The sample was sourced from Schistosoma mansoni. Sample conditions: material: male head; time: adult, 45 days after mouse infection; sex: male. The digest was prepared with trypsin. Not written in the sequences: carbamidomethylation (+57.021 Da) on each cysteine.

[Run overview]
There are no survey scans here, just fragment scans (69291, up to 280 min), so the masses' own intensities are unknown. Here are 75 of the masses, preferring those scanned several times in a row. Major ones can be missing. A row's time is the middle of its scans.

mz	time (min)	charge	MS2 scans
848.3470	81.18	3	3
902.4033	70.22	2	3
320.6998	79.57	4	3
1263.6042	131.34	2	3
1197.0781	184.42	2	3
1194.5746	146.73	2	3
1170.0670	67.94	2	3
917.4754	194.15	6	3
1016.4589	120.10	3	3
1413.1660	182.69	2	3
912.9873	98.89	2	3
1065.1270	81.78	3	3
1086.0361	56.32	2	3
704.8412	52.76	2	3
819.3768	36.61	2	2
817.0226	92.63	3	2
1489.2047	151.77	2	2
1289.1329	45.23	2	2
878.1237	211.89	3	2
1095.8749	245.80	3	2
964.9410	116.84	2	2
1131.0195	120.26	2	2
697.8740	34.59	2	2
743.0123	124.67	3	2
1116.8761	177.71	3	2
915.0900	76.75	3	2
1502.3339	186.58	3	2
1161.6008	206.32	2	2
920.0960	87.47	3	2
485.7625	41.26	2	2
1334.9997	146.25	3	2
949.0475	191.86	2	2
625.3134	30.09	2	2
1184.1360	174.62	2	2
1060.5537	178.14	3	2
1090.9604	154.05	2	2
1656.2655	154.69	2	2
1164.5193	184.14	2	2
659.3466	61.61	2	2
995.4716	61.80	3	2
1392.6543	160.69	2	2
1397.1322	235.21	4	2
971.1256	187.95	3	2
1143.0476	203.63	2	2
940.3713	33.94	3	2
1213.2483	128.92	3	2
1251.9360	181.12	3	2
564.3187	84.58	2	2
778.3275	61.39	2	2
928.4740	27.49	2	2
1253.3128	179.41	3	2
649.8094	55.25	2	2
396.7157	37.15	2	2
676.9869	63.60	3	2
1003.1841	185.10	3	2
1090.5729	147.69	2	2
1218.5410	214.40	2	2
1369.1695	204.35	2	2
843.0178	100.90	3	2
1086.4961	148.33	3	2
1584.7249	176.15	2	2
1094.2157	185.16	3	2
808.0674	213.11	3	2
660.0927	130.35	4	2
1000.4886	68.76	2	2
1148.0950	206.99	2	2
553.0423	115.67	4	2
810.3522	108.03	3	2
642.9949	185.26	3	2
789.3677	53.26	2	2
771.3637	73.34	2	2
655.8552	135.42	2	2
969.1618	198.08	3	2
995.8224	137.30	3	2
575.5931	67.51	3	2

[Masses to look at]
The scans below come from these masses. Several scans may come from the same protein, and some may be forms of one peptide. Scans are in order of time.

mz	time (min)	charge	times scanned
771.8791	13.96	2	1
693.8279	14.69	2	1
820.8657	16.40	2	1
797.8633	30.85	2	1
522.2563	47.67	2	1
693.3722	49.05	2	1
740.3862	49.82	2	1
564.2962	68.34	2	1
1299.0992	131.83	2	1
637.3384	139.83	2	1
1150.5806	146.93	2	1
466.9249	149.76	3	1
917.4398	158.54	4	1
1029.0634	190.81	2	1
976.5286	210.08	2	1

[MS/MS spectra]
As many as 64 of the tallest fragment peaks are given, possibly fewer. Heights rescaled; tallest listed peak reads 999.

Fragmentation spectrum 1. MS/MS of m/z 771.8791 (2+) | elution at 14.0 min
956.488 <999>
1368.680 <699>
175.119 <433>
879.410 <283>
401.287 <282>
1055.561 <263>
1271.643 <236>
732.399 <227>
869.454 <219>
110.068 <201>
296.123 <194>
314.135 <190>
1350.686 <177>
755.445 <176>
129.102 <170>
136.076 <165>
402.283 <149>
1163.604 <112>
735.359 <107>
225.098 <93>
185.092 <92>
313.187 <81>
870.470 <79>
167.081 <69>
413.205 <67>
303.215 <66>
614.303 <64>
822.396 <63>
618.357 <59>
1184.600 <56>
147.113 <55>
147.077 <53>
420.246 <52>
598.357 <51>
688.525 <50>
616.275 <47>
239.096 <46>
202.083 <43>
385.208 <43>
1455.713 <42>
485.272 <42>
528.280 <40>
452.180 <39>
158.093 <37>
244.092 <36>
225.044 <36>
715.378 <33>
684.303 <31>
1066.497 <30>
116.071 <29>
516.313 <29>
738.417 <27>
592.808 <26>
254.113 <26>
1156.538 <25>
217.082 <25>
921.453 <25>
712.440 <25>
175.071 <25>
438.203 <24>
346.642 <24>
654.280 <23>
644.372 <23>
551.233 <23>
Best candidate: SSPSEVSHNTDVKR
Reliability: confident
Source protein: Putative signal transducing adapter molecule (Stam) (G4VN39)
Interpreted peaks:
956.488 <999> (y8)
1368.680 <699> (y12)
175.119 <433> (y1)
879.410 <283> (?)
401.287 <282> (?)
1055.561 <263> (y9)
1271.643 <236> (y11)
732.399 <227> (y6)
869.454 <219> (y7)
110.068 <201> (imm. H)
296.123 <194> (internal-PSE-18)
314.135 <190> (internal-PSE)
1350.686 <177> (y12-18)
755.445 <176> (?)
129.102 <170> (?)
136.076 <165> (?)
402.283 <149> (y3)
1163.604 <112> (?)
735.359 <107> (?)
225.098 <93> (internal-SH)
185.092 <92> (internal-SP)
313.187 <81> (?)
870.470 <79> (?)
167.081 <69> (internal-SP-18)
413.205 <67> (internal-PSEV)
303.215 <66> (y2)
614.303 <64> (?)
822.396 <63> (?)
618.357 <59> (y5)
1184.600 <56> (y10)
147.113 <55> (?)
147.077 <53> (a2)
420.246 <52> (?)
598.357 <51> (?)
688.525 <50> (?)
616.275 <47> (?)
239.096 <46> (?)
202.083 <43> (?)
385.208 <43> (?)
1455.713 <42> (y13)
485.272 <42> (?)
528.280 <40> (y9^2)
452.180 <39> (?)
158.093 <37> (y1-17)
244.092 <36> (?)
225.044 <36> (?)
715.378 <33> (y6-17)
684.303 <31> (?)
1066.497 <30> (?)
116.071 <29> (?)
516.313 <29> (?)
738.417 <27> (?)
592.808 <26> (y10^2)
254.113 <26> (b3-18)
1156.538 <25> (?)
217.082 <25> (internal-SE)
921.453 <25> (?)
712.440 <25> (?)
175.071 <25> (b2)
438.203 <24> (?)
346.642 <24> (?)
654.280 <23> (?)
644.372 <23> (?)
551.233 <23> (?)

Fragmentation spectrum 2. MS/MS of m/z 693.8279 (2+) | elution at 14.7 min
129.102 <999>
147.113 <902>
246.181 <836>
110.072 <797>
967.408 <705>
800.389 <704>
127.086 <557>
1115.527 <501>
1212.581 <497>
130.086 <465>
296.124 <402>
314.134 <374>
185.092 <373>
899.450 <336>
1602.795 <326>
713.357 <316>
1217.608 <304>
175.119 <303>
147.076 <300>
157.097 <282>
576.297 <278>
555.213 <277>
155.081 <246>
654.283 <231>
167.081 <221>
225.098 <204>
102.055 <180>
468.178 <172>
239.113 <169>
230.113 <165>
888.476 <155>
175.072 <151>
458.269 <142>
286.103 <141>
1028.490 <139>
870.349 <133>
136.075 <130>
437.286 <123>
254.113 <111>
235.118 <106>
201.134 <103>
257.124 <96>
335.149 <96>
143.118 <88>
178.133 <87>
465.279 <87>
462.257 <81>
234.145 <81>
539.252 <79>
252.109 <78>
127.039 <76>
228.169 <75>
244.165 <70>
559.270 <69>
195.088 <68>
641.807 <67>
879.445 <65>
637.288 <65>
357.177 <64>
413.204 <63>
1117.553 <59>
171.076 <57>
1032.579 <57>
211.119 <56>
Against scan 1, this peptide measures about 156.10 Da lighter. The peaks in common include that scan's b2. Shifted by that mass: scan 1's y2 to 147.11 (y1 here), y3 to 246.18 (y2 here), y5 to 462.26 (y4 here), y6 to 576.30 (y5 here), y7 to 713.36 (y6 here).
Best candidate: SSPSEVSHNTDVK
Reliability: confident
Source protein: Putative signal transducing adapter molecule (Stam) (G4VN39)
Interpreted peaks:
129.102 <999> (y1-18)
147.113 <902> (y1)
246.181 <836> (y2)
110.072 <797> (imm. H)
967.408 <705> (?)
800.389 <704> (y7)
127.086 <557> (?)
1115.527 <501> (y10)
1212.581 <497> (y11)
130.086 <465> (y1-17)
296.124 <402> (internal-PSE-18)
314.134 <374> (internal-PSE)
185.092 <373> (internal-SP)
899.450 <336> (y8)
1602.795 <326> (?)
713.357 <316> (y6)
1217.608 <304> (?)
175.119 <303> (?)
147.076 <300> (a2)
157.097 <282> (internal-SP-28)
576.297 <278> (y5)
555.213 <277> (?)
155.081 <246> (?)
654.283 <231> (?)
167.081 <221> (internal-SP-18)
225.098 <204> (internal-SH)
102.055 <180> (imm. E)
468.178 <172> (?)
239.113 <169> (?)
230.113 <165> (?)
888.476 <155> (?)
175.072 <151> (b2)
458.269 <142> (?)
286.103 <141> (?)
1028.490 <139> (y9)
870.349 <133> (?)
136.075 <130> (?)
437.286 <123> (?)
254.113 <111> (b3-18)
235.118 <106> (?)
201.134 <103> (?)
257.124 <96> (?)
335.149 <96> (?)
143.118 <88> (?)
178.133 <87> (?)
465.279 <87> (?)
462.257 <81> (y4)
234.145 <81> (?)
539.252 <79> (?)
252.109 <78> (internal-HN)
127.039 <76> (?)
228.169 <75> (y2-18)
244.165 <70> (?)
559.270 <69> (y5-17)
195.088 <68> (?)
641.807 <67> (y12-17^2)
879.445 <65> (?)
637.288 <65> (internal-PSEVSH)
357.177 <64> (y6^2)
413.204 <63> (internal-PSEV)
1117.553 <59> (?)
171.076 <57> (?)
1032.579 <57> (?)
211.119 <56> (?)

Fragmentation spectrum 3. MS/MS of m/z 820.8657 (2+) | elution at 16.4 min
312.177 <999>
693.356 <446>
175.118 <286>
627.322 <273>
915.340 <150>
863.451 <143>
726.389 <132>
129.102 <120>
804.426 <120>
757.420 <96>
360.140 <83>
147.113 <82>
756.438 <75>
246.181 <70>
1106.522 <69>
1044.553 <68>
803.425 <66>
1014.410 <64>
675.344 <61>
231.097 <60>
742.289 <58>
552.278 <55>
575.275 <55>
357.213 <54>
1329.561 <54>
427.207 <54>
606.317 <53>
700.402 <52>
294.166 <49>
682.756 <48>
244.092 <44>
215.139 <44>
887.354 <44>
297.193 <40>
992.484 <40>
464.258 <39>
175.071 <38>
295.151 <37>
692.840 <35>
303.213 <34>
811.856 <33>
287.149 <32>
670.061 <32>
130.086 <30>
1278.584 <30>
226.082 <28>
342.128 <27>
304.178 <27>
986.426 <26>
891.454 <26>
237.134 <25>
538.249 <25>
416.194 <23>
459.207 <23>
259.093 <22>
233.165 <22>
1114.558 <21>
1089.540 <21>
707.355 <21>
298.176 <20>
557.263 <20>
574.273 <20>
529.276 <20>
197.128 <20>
Best candidate: SSSTGDNEHVSIDHR
Reliability: confident
Source protein: Miff domain-containing protein (A0A5K4F3G8)
Interpreted peaks:
312.177 <999> (y2)
693.356 <446> (?)
175.118 <286> (y1)
627.322 <273> (y5)
915.340 <150> (b9)
863.451 <143> (y7)
726.389 <132> (y6)
129.102 <120> (?)
804.426 <120> (?)
757.420 <96> (?)
360.140 <83> (?)
147.113 <82> (?)
756.438 <75> (?)
246.181 <70> (?)
1106.522 <69> (y9)
1044.553 <68> (?)
803.425 <66> (?)
1014.410 <64> (b10)
675.344 <61> (?)
231.097 <60> (?)
742.289 <58> (?)
552.278 <55> (?)
575.275 <55> (?)
357.213 <54> (?)
1329.561 <54> (b13)
427.207 <54> (y3)
606.317 <53> (?)
700.402 <52> (?)
294.166 <49> (y2-18)
682.756 <48> (?)
244.092 <44> (b3-18)
215.139 <44> (?)
887.354 <44> (?)
297.193 <40> (?)
992.484 <40> (y8)
464.258 <39> (?)
175.071 <38> (b2)
295.151 <37> (y2-17)
692.840 <35> (?)
303.213 <34> (?)
811.856 <33> (p-18^2)
287.149 <32> (?)
670.061 <32> (?)
130.086 <30> (?)
1278.584 <30> (y11)
226.082 <28> (?)
342.128 <27> (?)
304.178 <27> (?)
986.426 <26> (?)
891.454 <26> (?)
237.134 <25> (internal-HV)
538.249 <25> (?)
416.194 <23> (?)
459.207 <23> (?)
259.093 <22> (?)
233.165 <22> (?)
1114.558 <21> (?)
1089.540 <21> (?)
707.355 <21> (?)
298.176 <20> (?)
557.263 <20> (?)
574.273 <20> (?)
529.276 <20> (?)
197.128 <20> (?)

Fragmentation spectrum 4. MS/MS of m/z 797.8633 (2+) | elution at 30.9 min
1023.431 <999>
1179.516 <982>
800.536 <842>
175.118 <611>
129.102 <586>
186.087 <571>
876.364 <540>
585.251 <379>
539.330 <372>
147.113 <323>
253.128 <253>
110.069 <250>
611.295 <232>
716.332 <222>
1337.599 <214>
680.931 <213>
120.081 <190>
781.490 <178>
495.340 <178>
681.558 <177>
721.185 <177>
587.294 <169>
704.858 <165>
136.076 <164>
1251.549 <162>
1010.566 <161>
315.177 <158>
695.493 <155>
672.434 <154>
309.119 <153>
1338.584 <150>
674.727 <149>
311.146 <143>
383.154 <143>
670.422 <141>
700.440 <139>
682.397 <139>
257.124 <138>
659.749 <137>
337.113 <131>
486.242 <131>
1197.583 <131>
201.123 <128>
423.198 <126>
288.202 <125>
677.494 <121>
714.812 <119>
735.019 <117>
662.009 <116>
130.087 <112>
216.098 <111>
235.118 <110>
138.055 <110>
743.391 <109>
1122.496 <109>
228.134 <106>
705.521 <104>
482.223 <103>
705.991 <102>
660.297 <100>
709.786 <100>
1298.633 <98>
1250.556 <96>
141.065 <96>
Best candidate: ANASAGVFCETSSHR via the M+1 peak
Reliability: confident
Source protein: Miff domain-containing protein (A0A5K4F3G8)
Interpreted peaks:
1023.431 <999> (y8)
1179.516 <982> (y10)
800.536 <842> (?)
175.118 <611> (y1)
129.102 <586> (?)
186.087 <571> (b2)
876.364 <540> (y7)
585.251 <379> (?)
539.330 <372> (?)
147.113 <323> (?)
253.128 <253> (?)
110.069 <250> (imm. H)
611.295 <232> (?)
716.332 <222> (y6)
1337.599 <214> (y12)
680.931 <213> (?)
120.081 <190> (imm. F)
781.490 <178> (?)
495.340 <178> (?)
681.558 <177> (?)
721.185 <177> (?)
587.294 <169> (y5)
704.858 <165> (?)
136.076 <164> (?)
1251.549 <162> (y11 iso1)
1010.566 <161> (?)
315.177 <158> (?)
695.493 <155> (?)
672.434 <154> (?)
309.119 <153> (?)
1338.584 <150> (?)
674.727 <149> (?)
311.146 <143> (?)
383.154 <143> (?)
670.422 <141> (?)
700.440 <139> (?)
682.397 <139> (?)
257.124 <138> (b3)
659.749 <137> (?)
337.113 <131> (?)
486.242 <131> (y4)
1197.583 <131> (?)
201.123 <128> (?)
423.198 <126> (?)
288.202 <125> (?)
677.494 <121> (?)
714.812 <119> (?)
735.019 <117> (?)
662.009 <116> (?)
130.087 <112> (?)
216.098 <111> (internal-SAG)
235.118 <110> (?)
138.055 <110> (?)
743.391 <109> (?)
1122.496 <109> (y9)
228.134 <106> (internal-AGV)
705.521 <104> (?)
482.223 <103> (?)
705.991 <102> (?)
660.297 <100> (y12-18^2)
709.786 <100> (?)
1298.633 <98> (?)
1250.556 <96> (y11)
141.065 <96> (?)

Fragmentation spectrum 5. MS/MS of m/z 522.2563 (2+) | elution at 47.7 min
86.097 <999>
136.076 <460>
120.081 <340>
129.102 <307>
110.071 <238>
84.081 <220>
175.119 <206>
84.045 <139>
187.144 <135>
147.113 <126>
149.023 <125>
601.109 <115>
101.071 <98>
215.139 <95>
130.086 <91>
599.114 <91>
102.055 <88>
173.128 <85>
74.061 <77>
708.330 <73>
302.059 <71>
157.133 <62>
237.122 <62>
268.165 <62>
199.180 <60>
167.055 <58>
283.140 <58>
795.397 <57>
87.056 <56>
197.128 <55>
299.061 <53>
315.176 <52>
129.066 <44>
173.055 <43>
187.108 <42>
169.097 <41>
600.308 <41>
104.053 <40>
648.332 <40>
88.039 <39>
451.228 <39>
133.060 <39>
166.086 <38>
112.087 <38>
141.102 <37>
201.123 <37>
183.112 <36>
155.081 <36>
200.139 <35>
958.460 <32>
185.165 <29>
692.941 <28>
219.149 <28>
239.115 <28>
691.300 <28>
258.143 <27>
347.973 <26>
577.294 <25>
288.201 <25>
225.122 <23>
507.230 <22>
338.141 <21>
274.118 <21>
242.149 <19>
Best candidate: no reliable match

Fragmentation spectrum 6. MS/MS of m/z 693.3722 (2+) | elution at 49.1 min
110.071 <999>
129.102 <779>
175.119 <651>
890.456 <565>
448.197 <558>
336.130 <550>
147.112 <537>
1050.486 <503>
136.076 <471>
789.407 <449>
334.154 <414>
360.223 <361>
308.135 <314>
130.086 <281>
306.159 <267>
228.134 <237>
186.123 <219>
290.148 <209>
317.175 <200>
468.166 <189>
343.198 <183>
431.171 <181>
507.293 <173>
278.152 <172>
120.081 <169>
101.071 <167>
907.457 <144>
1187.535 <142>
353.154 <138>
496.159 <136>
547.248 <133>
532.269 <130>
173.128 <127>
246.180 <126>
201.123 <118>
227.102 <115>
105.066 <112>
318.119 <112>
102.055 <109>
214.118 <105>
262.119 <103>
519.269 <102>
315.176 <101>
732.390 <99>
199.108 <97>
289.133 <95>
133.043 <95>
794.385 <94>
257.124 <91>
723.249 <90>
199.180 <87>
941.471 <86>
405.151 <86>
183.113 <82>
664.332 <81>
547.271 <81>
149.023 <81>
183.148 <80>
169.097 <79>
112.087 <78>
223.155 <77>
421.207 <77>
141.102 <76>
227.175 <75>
Best candidate: REIELDGVNNVK
Reliability: probable
Source protein: Putative signal transducing adapter molecule (Stam) (G4VN39)
Interpreted peaks:
110.071 <999> (?)
129.102 <779> (y1-18)
175.119 <651> (?)
890.456 <565> (?)
448.197 <558> (?)
336.130 <550> (?)
147.112 <537> (y1)
1050.486 <503> (?)
136.076 <471> (?)
789.407 <449> (?)
334.154 <414> (?)
360.223 <361> (y3)
308.135 <314> (?)
130.086 <281> (y1-17)
306.159 <267> (?)
228.134 <237> (?)
186.123 <219> (?)
290.148 <209> (?)
317.175 <200> (?)
468.166 <189> (?)
343.198 <183> (y3-17)
431.171 <181> (?)
507.293 <173> (?)
278.152 <172> (?)
120.081 <169> (?)
101.071 <167> (?)
907.457 <144> (?)
1187.535 <142> (?)
353.154 <138> (?)
496.159 <136> (?)
547.248 <133> (?)
532.269 <130> (?)
173.128 <127> (?)
246.180 <126> (y2)
201.123 <118> (?)
227.102 <115> (?)
105.066 <112> (?)
318.119 <112> (?)
102.055 <109> (imm. E)
214.118 <105> (?)
262.119 <103> (?)
519.269 <102> (?)
315.176 <101> (?)
732.390 <99> (?)
199.108 <97> (?)
289.133 <95> (?)
133.043 <95> (?)
794.385 <94> (?)
257.124 <91> (?)
723.249 <90> (?)
199.180 <87> (?)
941.471 <86> (?)
405.151 <86> (?)
183.113 <82> (?)
664.332 <81> (?)
547.271 <81> (?)
149.023 <81> (?)
183.148 <80> (?)
169.097 <79> (?)
112.087 <78> (imm. R-17)
223.155 <77> (?)
421.207 <77> (?)
141.102 <76> (?)
227.175 <75> (?)

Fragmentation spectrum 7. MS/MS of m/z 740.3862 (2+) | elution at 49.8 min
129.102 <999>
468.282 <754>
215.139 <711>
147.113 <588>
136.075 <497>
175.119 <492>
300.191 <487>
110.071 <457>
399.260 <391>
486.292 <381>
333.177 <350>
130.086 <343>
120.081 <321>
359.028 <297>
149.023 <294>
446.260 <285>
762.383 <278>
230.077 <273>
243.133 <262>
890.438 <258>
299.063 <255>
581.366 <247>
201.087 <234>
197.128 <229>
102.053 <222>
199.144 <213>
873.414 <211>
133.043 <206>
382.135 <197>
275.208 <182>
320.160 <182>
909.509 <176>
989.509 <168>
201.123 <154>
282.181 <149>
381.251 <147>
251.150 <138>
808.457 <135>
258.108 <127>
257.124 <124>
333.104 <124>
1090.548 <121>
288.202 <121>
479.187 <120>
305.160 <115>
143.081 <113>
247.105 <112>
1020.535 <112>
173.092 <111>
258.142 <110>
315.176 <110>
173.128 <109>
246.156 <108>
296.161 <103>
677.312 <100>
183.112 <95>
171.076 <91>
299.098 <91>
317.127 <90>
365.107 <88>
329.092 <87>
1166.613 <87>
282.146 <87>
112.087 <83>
Best candidate: ELAEQTYEQIKK
Reliability: confident
Source protein: ATP-dependent RNA helicase (A0A3Q0KRM8)
Interpreted peaks:
129.102 <999> (y1-18)
468.282 <754> (?)
215.139 <711> (a2)
147.113 <588> (y1)
136.075 <497> (imm. Y)
175.119 <492> (?)
300.191 <487> (?)
110.071 <457> (?)
399.260 <391> (?)
486.292 <381> (?)
333.177 <350> (?)
130.086 <343> (y1-17)
120.081 <321> (?)
359.028 <297> (?)
149.023 <294> (?)
446.260 <285> (?)
762.383 <278> (?)
230.077 <273> (?)
243.133 <262> (b2)
890.438 <258> (?)
299.063 <255> (?)
581.366 <247> (?)
201.087 <234> (?)
197.128 <229> (?)
102.053 <222> (a1)
199.144 <213> (?)
873.414 <211> (?)
133.043 <206> (?)
382.135 <197> (?)
275.208 <182> (y2)
320.160 <182> (?)
909.509 <176> (y7)
989.509 <168> (?)
201.123 <154> (?)
282.181 <149> (?)
381.251 <147> (?)
251.150 <138> (?)
808.457 <135> (y6)
258.108 <127> (?)
257.124 <124> (?)
333.104 <124> (?)
1090.548 <121> (?)
288.202 <121> (?)
479.187 <120> (?)
305.160 <115> (?)
143.081 <113> (?)
247.105 <112> (?)
1020.535 <112> (y8-17)
173.092 <111> (?)
258.142 <110> (?)
315.176 <110> (?)
173.128 <109> (?)
246.156 <108> (?)
296.161 <103> (b3-18)
677.312 <100> (?)
183.112 <95> (?)
171.076 <91> (?)
299.098 <91> (?)
317.127 <90> (?)
365.107 <88> (?)
329.092 <87> (?)
1166.613 <87> (y9)
282.146 <87> (?)
112.087 <83> (?)
Apparently also in the isolation window: DNCTVQGCVIGEK [z=2] - 230.08 (b2), 333.18 (y3), 446.26 (y4), 762.38 (y7), 890.44 (y8), 989.51 (y9)

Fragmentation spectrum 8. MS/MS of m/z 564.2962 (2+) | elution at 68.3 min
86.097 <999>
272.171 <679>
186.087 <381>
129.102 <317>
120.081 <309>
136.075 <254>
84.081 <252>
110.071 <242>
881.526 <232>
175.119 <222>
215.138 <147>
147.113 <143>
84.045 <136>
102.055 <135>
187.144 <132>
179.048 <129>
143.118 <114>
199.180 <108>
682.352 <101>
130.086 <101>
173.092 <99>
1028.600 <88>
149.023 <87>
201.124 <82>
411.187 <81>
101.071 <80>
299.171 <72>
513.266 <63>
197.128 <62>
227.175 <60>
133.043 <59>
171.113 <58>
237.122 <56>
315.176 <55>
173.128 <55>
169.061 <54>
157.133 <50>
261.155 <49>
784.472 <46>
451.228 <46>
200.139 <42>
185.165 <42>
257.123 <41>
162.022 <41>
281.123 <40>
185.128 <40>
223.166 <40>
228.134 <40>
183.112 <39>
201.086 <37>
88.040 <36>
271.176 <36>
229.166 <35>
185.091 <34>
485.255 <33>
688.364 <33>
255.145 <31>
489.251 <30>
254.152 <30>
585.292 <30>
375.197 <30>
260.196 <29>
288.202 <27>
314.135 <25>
Best candidate: ANIFPPTDPR
Reliability: confident
Source protein: Elongation of very long chain fatty acids protein (A0A5K4F3E1)
Interpreted peaks:
86.097 <999> (imm. L/I)
272.171 <679> (y2)
186.087 <381> (b2)
129.102 <317> (?)
120.081 <309> (imm. F)
136.075 <254> (?)
84.081 <252> (?)
110.071 <242> (?)
881.526 <232> (?)
175.119 <222> (y1)
215.138 <147> (?)
147.113 <143> (?)
84.045 <136> (?)
102.055 <135> (?)
187.144 <132> (?)
179.048 <129> (?)
143.118 <114> (?)
199.180 <108> (?)
682.352 <101> (y6)
130.086 <101> (?)
173.092 <99> (?)
1028.600 <88> (?)
149.023 <87> (?)
201.124 <82> (?)
411.187 <81> (internal-PPTD)
101.071 <80> (?)
299.171 <72> (b3)
513.266 <63> (?)
197.128 <62> (?)
227.175 <60> (?)
133.043 <59> (?)
171.113 <58> (?)
237.122 <56> (?)
315.176 <55> (?)
173.128 <55> (?)
169.061 <54> (b2-17)
157.133 <50> (?)
261.155 <49> (?)
784.472 <46> (?)
451.228 <46> (?)
200.139 <42> (internal-NI-28)
185.165 <42> (?)
257.123 <41> (?)
162.022 <41> (?)
281.123 <40> (?)
185.128 <40> (?)
223.166 <40> (?)
228.134 <40> (internal-NI)
183.112 <39> (?)
201.086 <37> (?)
88.040 <36> (imm. D)
271.176 <36> (a3)
229.166 <35> (?)
185.091 <34> (?)
485.255 <33> (?)
688.364 <33> (?)
255.145 <31> (y2-17)
489.251 <30> (?)
254.152 <30> (?)
585.292 <30> (?)
375.197 <30> (?)
260.196 <29> (?)
288.202 <27> (?)
314.135 <25> (internal-PTD)

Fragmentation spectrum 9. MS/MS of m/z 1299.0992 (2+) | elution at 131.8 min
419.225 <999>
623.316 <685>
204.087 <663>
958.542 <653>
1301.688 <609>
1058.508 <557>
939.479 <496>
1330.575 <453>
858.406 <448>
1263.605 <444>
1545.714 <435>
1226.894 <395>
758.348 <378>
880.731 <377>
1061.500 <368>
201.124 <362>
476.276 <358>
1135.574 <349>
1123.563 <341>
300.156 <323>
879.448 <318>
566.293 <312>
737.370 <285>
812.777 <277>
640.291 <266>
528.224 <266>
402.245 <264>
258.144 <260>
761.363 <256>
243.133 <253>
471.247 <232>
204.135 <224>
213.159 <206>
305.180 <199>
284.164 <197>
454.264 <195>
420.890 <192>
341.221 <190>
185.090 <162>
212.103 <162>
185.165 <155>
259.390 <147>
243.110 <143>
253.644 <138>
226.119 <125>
Best candidate: VGWSTLNASHDVGTDAESFGFGGTGK
Reliability: possible
Source protein: ATP-dependent RNA helicase (A0A3Q0KRM8), if the peptide is right
Interpreted peaks:
419.225 <999> (y5)
623.316 <685> (y7)
204.087 <663> (?)
958.542 <653> (?)
1301.688 <609> (?)
1058.508 <557> (?)
939.479 <496> (?)
1330.575 <453> (y14)
858.406 <448> (?)
1263.605 <444> (?)
1545.714 <435> (?)
1226.894 <395> (?)
758.348 <378> (?)
880.731 <377> (?)
1061.500 <368> (?)
201.124 <362> (?)
476.276 <358> (?)
1135.574 <349> (?)
1123.563 <341> (?)
300.156 <323> (?)
879.448 <318> (?)
566.293 <312> (y6)
737.370 <285> (?)
812.777 <277> (?)
640.291 <266> (?)
528.224 <266> (?)
402.245 <264> (?)
258.144 <260> (?)
761.363 <256> (?)
243.133 <253> (?)
471.247 <232> (?)
204.135 <224> (y2)
213.159 <206> (?)
305.180 <199> (y3)
284.164 <197> (?)
454.264 <195> (?)
420.890 <192> (?)
341.221 <190> (?)
185.090 <162> (?)
212.103 <162> (?)
185.165 <155> (?)
259.390 <147> (?)
243.110 <143> (?)
253.644 <138> (?)
226.119 <125> (?)

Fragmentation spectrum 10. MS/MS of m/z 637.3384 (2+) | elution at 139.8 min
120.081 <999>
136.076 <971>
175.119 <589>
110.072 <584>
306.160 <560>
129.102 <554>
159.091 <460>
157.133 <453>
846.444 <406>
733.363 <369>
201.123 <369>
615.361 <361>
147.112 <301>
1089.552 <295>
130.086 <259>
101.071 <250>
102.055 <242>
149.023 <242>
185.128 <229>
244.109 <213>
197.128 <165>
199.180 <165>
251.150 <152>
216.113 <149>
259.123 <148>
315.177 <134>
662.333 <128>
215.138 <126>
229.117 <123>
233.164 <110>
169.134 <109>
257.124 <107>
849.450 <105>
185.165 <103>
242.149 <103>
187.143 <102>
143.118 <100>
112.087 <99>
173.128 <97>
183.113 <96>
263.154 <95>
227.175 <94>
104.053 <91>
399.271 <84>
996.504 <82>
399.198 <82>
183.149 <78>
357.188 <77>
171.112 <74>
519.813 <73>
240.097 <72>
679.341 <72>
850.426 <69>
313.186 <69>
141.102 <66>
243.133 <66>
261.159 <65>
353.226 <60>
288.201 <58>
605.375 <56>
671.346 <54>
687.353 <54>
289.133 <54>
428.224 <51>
Best candidate: AIGWLAQIDMR
Reliability: confident
Source protein: Hydroxymethylglutaryl-CoA synthase (A0A5K4FCR8)
Interpreted peaks:
120.081 <999> (?)
136.076 <971> (?)
175.119 <589> (y1)
110.072 <584> (?)
306.160 <560> (y2)
129.102 <554> (?)
159.091 <460> (imm. W)
157.133 <453> (a2)
846.444 <406> (y7)
733.363 <369> (y6)
201.123 <369> (?)
615.361 <361> (?)
147.112 <301> (?)
1089.552 <295> (y9)
130.086 <259> (?)
101.071 <250> (imm. Q)
102.055 <242> (?)
149.023 <242> (?)
185.128 <229> (b2)
244.109 <213> (?)
197.128 <165> (?)
199.180 <165> (?)
251.150 <152> (?)
216.113 <149> (?)
259.123 <148> (?)
315.177 <134> (?)
662.333 <128> (y5)
215.138 <126> (?)
229.117 <123> (?)
233.164 <110> (?)
169.134 <109> (?)
257.124 <107> (?)
849.450 <105> (?)
185.165 <103> (?)
242.149 <103> (b3)
187.143 <102> (?)
143.118 <100> (?)
112.087 <99> (imm. R-17)
173.128 <97> (?)
183.113 <96> (?)
263.154 <95> (?)
227.175 <94> (?)
104.053 <91> (imm. M)
399.271 <84> (?)
996.504 <82> (?)
399.198 <82> (?)
183.149 <78> (?)
357.188 <77> (?)
171.112 <74> (?)
519.813 <73> (?)
240.097 <72> (?)
679.341 <72> (?)
850.426 <69> (?)
313.186 <69> (internal-LAQ)
141.102 <66> (?)
243.133 <66> (?)
261.159 <65> (?)
353.226 <60> (?)
288.201 <58> (?)
605.375 <56> (?)
671.346 <54> (?)
687.353 <54> (?)
289.133 <54> (y2-17)
428.224 <51> (b4)

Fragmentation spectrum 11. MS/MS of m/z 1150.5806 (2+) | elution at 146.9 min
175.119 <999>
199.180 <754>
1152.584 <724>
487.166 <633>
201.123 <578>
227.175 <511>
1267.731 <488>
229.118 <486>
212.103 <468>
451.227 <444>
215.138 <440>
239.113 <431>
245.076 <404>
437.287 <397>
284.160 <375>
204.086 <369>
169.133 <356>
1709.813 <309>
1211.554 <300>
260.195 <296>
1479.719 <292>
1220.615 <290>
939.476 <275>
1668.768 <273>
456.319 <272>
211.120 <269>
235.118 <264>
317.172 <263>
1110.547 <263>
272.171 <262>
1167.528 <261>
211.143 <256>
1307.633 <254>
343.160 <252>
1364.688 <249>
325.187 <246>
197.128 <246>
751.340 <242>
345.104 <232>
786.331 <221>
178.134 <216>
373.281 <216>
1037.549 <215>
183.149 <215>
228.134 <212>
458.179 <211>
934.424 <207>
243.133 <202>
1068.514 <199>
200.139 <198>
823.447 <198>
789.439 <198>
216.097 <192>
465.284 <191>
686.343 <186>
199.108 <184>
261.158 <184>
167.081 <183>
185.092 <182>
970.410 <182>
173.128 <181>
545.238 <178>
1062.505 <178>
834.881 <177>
Best candidate: no reliable match

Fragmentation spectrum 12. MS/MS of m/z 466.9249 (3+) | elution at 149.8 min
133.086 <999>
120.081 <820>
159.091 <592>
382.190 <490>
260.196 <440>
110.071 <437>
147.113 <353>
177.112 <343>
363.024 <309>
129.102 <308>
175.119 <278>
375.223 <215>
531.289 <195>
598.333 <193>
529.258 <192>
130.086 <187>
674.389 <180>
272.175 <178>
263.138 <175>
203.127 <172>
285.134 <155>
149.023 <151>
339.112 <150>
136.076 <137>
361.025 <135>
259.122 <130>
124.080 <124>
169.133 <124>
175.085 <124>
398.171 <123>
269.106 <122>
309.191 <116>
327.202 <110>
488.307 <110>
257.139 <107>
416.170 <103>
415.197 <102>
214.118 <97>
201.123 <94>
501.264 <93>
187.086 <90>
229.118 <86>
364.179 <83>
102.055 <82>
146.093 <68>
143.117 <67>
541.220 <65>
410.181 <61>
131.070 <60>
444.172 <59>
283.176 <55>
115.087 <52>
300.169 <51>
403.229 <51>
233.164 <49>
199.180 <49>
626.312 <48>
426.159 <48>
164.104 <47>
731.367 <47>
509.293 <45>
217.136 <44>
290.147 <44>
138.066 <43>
Best candidate: LMHFPVWIDLK
Reliability: confident
Source protein: ATP-dependent RNA helicase (A0A3Q0KRM8)
Interpreted peaks:
133.086 <999> (?)
120.081 <820> (imm. F)
159.091 <592> (imm. W)
382.190 <490> (b3)
260.196 <440> (y2)
110.071 <437> (imm. H)
147.113 <353> (y1)
177.112 <343> (?)
363.024 <309> (?)
129.102 <308> (y1-18)
175.119 <278> (?)
375.223 <215> (y3)
531.289 <195> (?)
598.333 <193> (?)
529.258 <192> (b4)
130.086 <187> (y1-17)
674.389 <180> (y5)
272.175 <178> (?)
263.138 <175> (?)
203.127 <172> (?)
285.134 <155> (?)
149.023 <151> (?)
339.112 <150> (?)
136.076 <137> (?)
361.025 <135> (?)
259.122 <130> (?)
124.080 <124> (?)
169.133 <124> (?)
175.085 <124> (?)
398.171 <123> (?)
269.106 <122> (?)
309.191 <116> (?)
327.202 <110> (?)
488.307 <110> (y4)
257.139 <107> (?)
416.170 <103> (?)
415.197 <102> (internal-WID)
214.118 <97> (?)
201.123 <94> (?)
501.264 <93> (a4)
187.086 <90> (?)
229.118 <86> (?)
364.179 <83> (b3-18)
102.055 <82> (?)
146.093 <68> (?)
143.117 <67> (?)
541.220 <65> (?)
410.181 <61> (?)
131.070 <60> (?)
444.172 <59> (?)
283.176 <55> (?)
115.087 <52> (?)
300.169 <51> (?)
403.229 <51> (?)
233.164 <49> (?)
199.180 <49> (?)
626.312 <48> (b5)
426.159 <48> (?)
164.104 <47> (?)
731.367 <47> (?)
509.293 <45> (y8^2)
217.136 <44> (a2)
290.147 <44> (?)
138.066 <43> (?)

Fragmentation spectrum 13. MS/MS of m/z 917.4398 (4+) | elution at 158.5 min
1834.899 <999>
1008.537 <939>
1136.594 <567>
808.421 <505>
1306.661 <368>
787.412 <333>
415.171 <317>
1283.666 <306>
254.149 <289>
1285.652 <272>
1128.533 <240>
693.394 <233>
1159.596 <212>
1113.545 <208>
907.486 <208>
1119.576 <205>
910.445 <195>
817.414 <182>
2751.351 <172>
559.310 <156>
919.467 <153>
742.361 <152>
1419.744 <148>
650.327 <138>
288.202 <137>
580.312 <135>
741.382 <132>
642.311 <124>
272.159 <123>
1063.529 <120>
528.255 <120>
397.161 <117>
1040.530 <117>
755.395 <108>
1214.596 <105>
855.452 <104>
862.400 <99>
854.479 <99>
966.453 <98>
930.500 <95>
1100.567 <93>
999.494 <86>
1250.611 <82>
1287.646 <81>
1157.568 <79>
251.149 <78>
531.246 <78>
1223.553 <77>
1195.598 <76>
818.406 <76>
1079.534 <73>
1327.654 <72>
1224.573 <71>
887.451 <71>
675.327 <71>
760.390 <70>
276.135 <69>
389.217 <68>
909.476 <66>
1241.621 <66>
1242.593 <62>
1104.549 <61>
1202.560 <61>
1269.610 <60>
Best candidate: QLEIPLCVFGHSHPNQDHADGPNTEIENKQNK
Reliability: possible
Source protein: Rho-GAP domain-containing protein (A0A3Q0KJC5), if the peptide is right
Interpreted peaks:
1834.899 <999> (?)
1008.537 <939> (?)
1136.594 <567> (?)
808.421 <505> (b14^2)
1306.661 <368> (?)
787.412 <333> (?)
415.171 <317> (?)
1283.666 <306> (?)
254.149 <289> (?)
1285.652 <272> (?)
1128.533 <240> (?)
693.394 <233> (?)
1159.596 <212> (?)
1113.545 <208> (?)
907.486 <208> (?)
1119.576 <205> (?)
910.445 <195> (?)
817.414 <182> (?)
2751.351 <172> (?)
559.310 <156> (?)
919.467 <153> (?)
742.361 <152> (?)
1419.744 <148> (?)
650.327 <138> (?)
288.202 <137> (?)
580.312 <135> (?)
741.382 <132> (?)
642.311 <124> (?)
272.159 <123> (?)
1063.529 <120> (?)
528.255 <120> (?)
397.161 <117> (?)
1040.530 <117> (?)
755.395 <108> (?)
1214.596 <105> (?)
855.452 <104> (y7-18)
862.400 <99> (?)
854.479 <99> (?)
966.453 <98> (?)
930.500 <95> (?)
1100.567 <93> (b9)
999.494 <86> (?)
1250.611 <82> (?)
1287.646 <81> (?)
1157.568 <79> (?)
251.149 <78> (?)
531.246 <78> (?)
1223.553 <77> (?)
1195.598 <76> (?)
818.406 <76> (?)
1079.534 <73> (?)
1327.654 <72> (?)
1224.573 <71> (?)
887.451 <71> (?)
675.327 <71> (?)
760.390 <70> (y6)
276.135 <69> (?)
389.217 <68> (y3)
909.476 <66> (?)
1241.621 <66> (?)
1242.593 <62> (?)
1104.549 <61> (?)
1202.560 <61> (?)
1269.610 <60> (?)

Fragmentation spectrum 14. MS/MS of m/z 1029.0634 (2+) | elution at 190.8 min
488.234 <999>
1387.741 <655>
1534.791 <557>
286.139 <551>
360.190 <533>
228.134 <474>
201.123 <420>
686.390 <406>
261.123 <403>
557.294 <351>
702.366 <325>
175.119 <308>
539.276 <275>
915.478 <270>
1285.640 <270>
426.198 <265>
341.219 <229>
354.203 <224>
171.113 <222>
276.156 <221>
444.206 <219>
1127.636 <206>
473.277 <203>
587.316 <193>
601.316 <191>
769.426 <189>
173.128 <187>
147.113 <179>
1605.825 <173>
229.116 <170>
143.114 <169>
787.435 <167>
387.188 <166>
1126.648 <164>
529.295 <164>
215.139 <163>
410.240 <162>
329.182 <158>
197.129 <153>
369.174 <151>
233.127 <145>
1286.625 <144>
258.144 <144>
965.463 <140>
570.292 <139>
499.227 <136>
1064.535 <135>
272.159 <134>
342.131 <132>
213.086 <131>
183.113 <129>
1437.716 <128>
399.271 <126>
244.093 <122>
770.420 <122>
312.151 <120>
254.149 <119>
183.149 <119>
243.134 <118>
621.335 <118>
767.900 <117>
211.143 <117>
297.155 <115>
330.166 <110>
Best candidate: GIDITGLPYVINVTLPDEK
Reliability: confident
Source protein: ATP-dependent RNA helicase (A0A3Q0KRM8)
Interpreted peaks:
488.234 <999> (y4)
1387.741 <655> (y12)
1534.791 <557> (?)
286.139 <551> (b3)
360.190 <533> (internal-PYV)
228.134 <474> (?)
201.123 <420> (?)
686.390 <406> (internal-PYVINV)
261.123 <403> (?)
557.294 <351> (b6)
702.366 <325> (y6)
175.119 <308> (?)
539.276 <275> (b6-18)
915.478 <270> (y8)
1285.640 <270> (?)
426.198 <265> (?)
341.219 <229> (?)
354.203 <224> (?)
171.113 <222> (b2)
276.156 <221> (y2)
444.206 <219> (?)
1127.636 <206> (y10)
473.277 <203> (internal-LPYV)
587.316 <193> (internal-PYVIN)
601.316 <191> (y5)
769.426 <189> (?)
173.128 <187> (?)
147.113 <179> (y1)
1605.825 <173> (?)
229.116 <170> (?)
143.114 <169> (?)
787.435 <167> (?)
387.188 <166> (internal-DITG)
1126.648 <164> (?)
529.295 <164> (a6)
215.139 <163> (?)
410.240 <162> (?)
329.182 <158> (?)
197.129 <153> (?)
369.174 <151> (?)
233.127 <145> (?)
1286.625 <144> (?)
258.144 <144> (a3)
965.463 <140> (?)
570.292 <139> (?)
499.227 <136> (?)
1064.535 <135> (?)
272.159 <134> (internal-ITG)
342.131 <132> (internal-PDE)
213.086 <131> (?)
183.113 <129> (?)
1437.716 <128> (?)
399.271 <126> (?)
244.093 <122> (?)
770.420 <122> (y14-18^2)
312.151 <120> (?)
254.149 <119> (internal-ITG-18)
183.149 <119> (?)
243.134 <118> (?)
621.335 <118> (?)
767.900 <117> (?)
211.143 <117> (?)
297.155 <115> (?)
330.166 <110> (internal-DIT)
Apparently also in the isolation window: INLIAPPLYVLTTQTMDR [z=2] - 175.12 (y1), 228.13 (b2), 341.22 (b3), 1064.54 (y9), 1534.79 (y13), 1605.83 (y14)

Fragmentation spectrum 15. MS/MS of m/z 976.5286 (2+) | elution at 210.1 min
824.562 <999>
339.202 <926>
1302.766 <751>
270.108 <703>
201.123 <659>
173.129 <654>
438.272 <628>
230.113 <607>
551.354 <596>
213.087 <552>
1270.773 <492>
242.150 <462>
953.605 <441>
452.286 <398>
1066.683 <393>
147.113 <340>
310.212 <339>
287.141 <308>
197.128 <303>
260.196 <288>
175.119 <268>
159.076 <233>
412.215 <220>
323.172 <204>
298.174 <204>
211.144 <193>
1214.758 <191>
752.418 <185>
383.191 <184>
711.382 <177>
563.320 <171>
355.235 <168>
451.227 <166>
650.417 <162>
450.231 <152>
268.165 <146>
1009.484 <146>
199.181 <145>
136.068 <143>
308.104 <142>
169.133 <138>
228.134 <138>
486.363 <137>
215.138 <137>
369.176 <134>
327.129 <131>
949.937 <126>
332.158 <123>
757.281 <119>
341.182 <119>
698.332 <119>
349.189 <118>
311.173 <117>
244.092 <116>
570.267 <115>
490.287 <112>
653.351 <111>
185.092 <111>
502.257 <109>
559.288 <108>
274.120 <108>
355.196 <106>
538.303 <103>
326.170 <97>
Best candidate: TGAFCLPVLQIVYETLK
Reliability: confident
Source protein: ATP-dependent RNA helicase (A0A3Q0KRM8)
Interpreted peaks:
824.562 <999> (?)
339.202 <926> (?)
1302.766 <751> (y11)
270.108 <703> (?)
201.123 <659> (?)
173.129 <654> (?)
438.272 <628> (?)
230.113 <607> (b3)
551.354 <596> (?)
213.087 <552> (?)
1270.773 <492> (?)
242.150 <462> (?)
953.605 <441> (?)
452.286 <398> (?)
1066.683 <393> (?)
147.113 <340> (y1)
310.212 <339> (?)
287.141 <308> (?)
197.128 <303> (?)
260.196 <288> (y2)
175.119 <268> (?)
159.076 <233> (b2)
412.215 <220> (?)
323.172 <204> (?)
298.174 <204> (?)
211.144 <193> (?)
1214.758 <191> (?)
752.418 <185> (y6)
383.191 <184> (?)
711.382 <177> (?)
563.320 <171> (?)
355.235 <168> (?)
451.227 <166> (?)
650.417 <162> (?)
450.231 <152> (?)
268.165 <146> (?)
1009.484 <146> (?)
199.181 <145> (?)
136.068 <143> (?)
308.104 <142> (?)
169.133 <138> (?)
228.134 <138> (?)
486.363 <137> (?)
215.138 <137> (?)
369.176 <134> (?)
327.129 <131> (?)
949.937 <126> (?)
332.158 <123> (?)
757.281 <119> (?)
341.182 <119> (?)
698.332 <119> (?)
349.189 <118> (?)
311.173 <117> (?)
244.092 <116> (?)
570.267 <115> (?)
490.287 <112> (y4)
653.351 <111> (y5)
185.092 <111> (?)
502.257 <109> (?)
559.288 <108> (?)
274.120 <108> (?)
355.196 <106> (?)
538.303 <103> (?)
326.170 <97> (?)

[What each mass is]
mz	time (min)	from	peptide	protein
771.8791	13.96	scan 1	SSPSEVSHNTDVKR	Putative signal transducing adapter molecule (Stam) (G4VN39)
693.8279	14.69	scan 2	SSPSEVSHNTDVK	Putative signal transducing adapter molecule (Stam) (G4VN39)
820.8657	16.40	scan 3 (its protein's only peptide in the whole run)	SSSTGDNEHVSIDHR	Miff domain-containing protein (A0A5K4F3G8) (rests on one peptide)
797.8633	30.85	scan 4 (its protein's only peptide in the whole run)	ANASAGVFCETSSHR via the M+1 peak	Miff domain-containing protein (A0A5K4F3G8) (rests on one peptide)
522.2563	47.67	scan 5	unassigned	-
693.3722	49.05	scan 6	REIELDGVNNVK	Putative signal transducing adapter molecule (Stam) (G4VN39)
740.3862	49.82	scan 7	ELAEQTYEQIKK	ATP-dependent RNA helicase (A0A3Q0KRM8)
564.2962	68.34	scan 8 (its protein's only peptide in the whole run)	ANIFPPTDPR	Elongation of very long chain fatty acids protein (A0A5K4F3E1) (rests on one peptide)
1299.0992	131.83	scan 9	VGWSTLNASHDVGTDAESFGFGGTGK (uncertain)	ATP-dependent RNA helicase (A0A3Q0KRM8), if the peptide is right
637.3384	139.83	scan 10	AIGWLAQIDMR	Hydroxymethylglutaryl-CoA synthase (A0A5K4FCR8)
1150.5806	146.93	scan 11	unassigned	-
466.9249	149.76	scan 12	LMHFPVWIDLK	ATP-dependent RNA helicase (A0A3Q0KRM8)
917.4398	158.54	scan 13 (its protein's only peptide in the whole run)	QLEIPLCVFGHSHPNQDHADGPNTEIENKQNK (uncertain)	Rho-GAP domain-containing protein (A0A3Q0KJC5), if the peptide is right (rests on one peptide)
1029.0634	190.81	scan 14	GIDITGLPYVINVTLPDEK	ATP-dependent RNA helicase (A0A3Q0KRM8)
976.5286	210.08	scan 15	TGAFCLPVLQIVYETLK	ATP-dependent RNA helicase (A0A3Q0KRM8)

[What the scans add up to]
- Scans 1, 2 and 6: 3 peptides of Putative signal transducing adapter molecule (Stam) (G4VN39). These scans cover residues 284-309 of its 570 residues.
- Scans 3 and 4: 2 peptides of Miff domain-containing protein (A0A5K4F3G8). These scans cover residues 112-126 and 136-150 of its 188 residues.
- Scans 7, 12, 14 and 15: 4 peptides of ATP-dependent RNA helicase (A0A3Q0KRM8). These scans cover residues 55-71, 299-310, 424-434 and 582-600 of its 742 residues. Scan 9 may belong here too.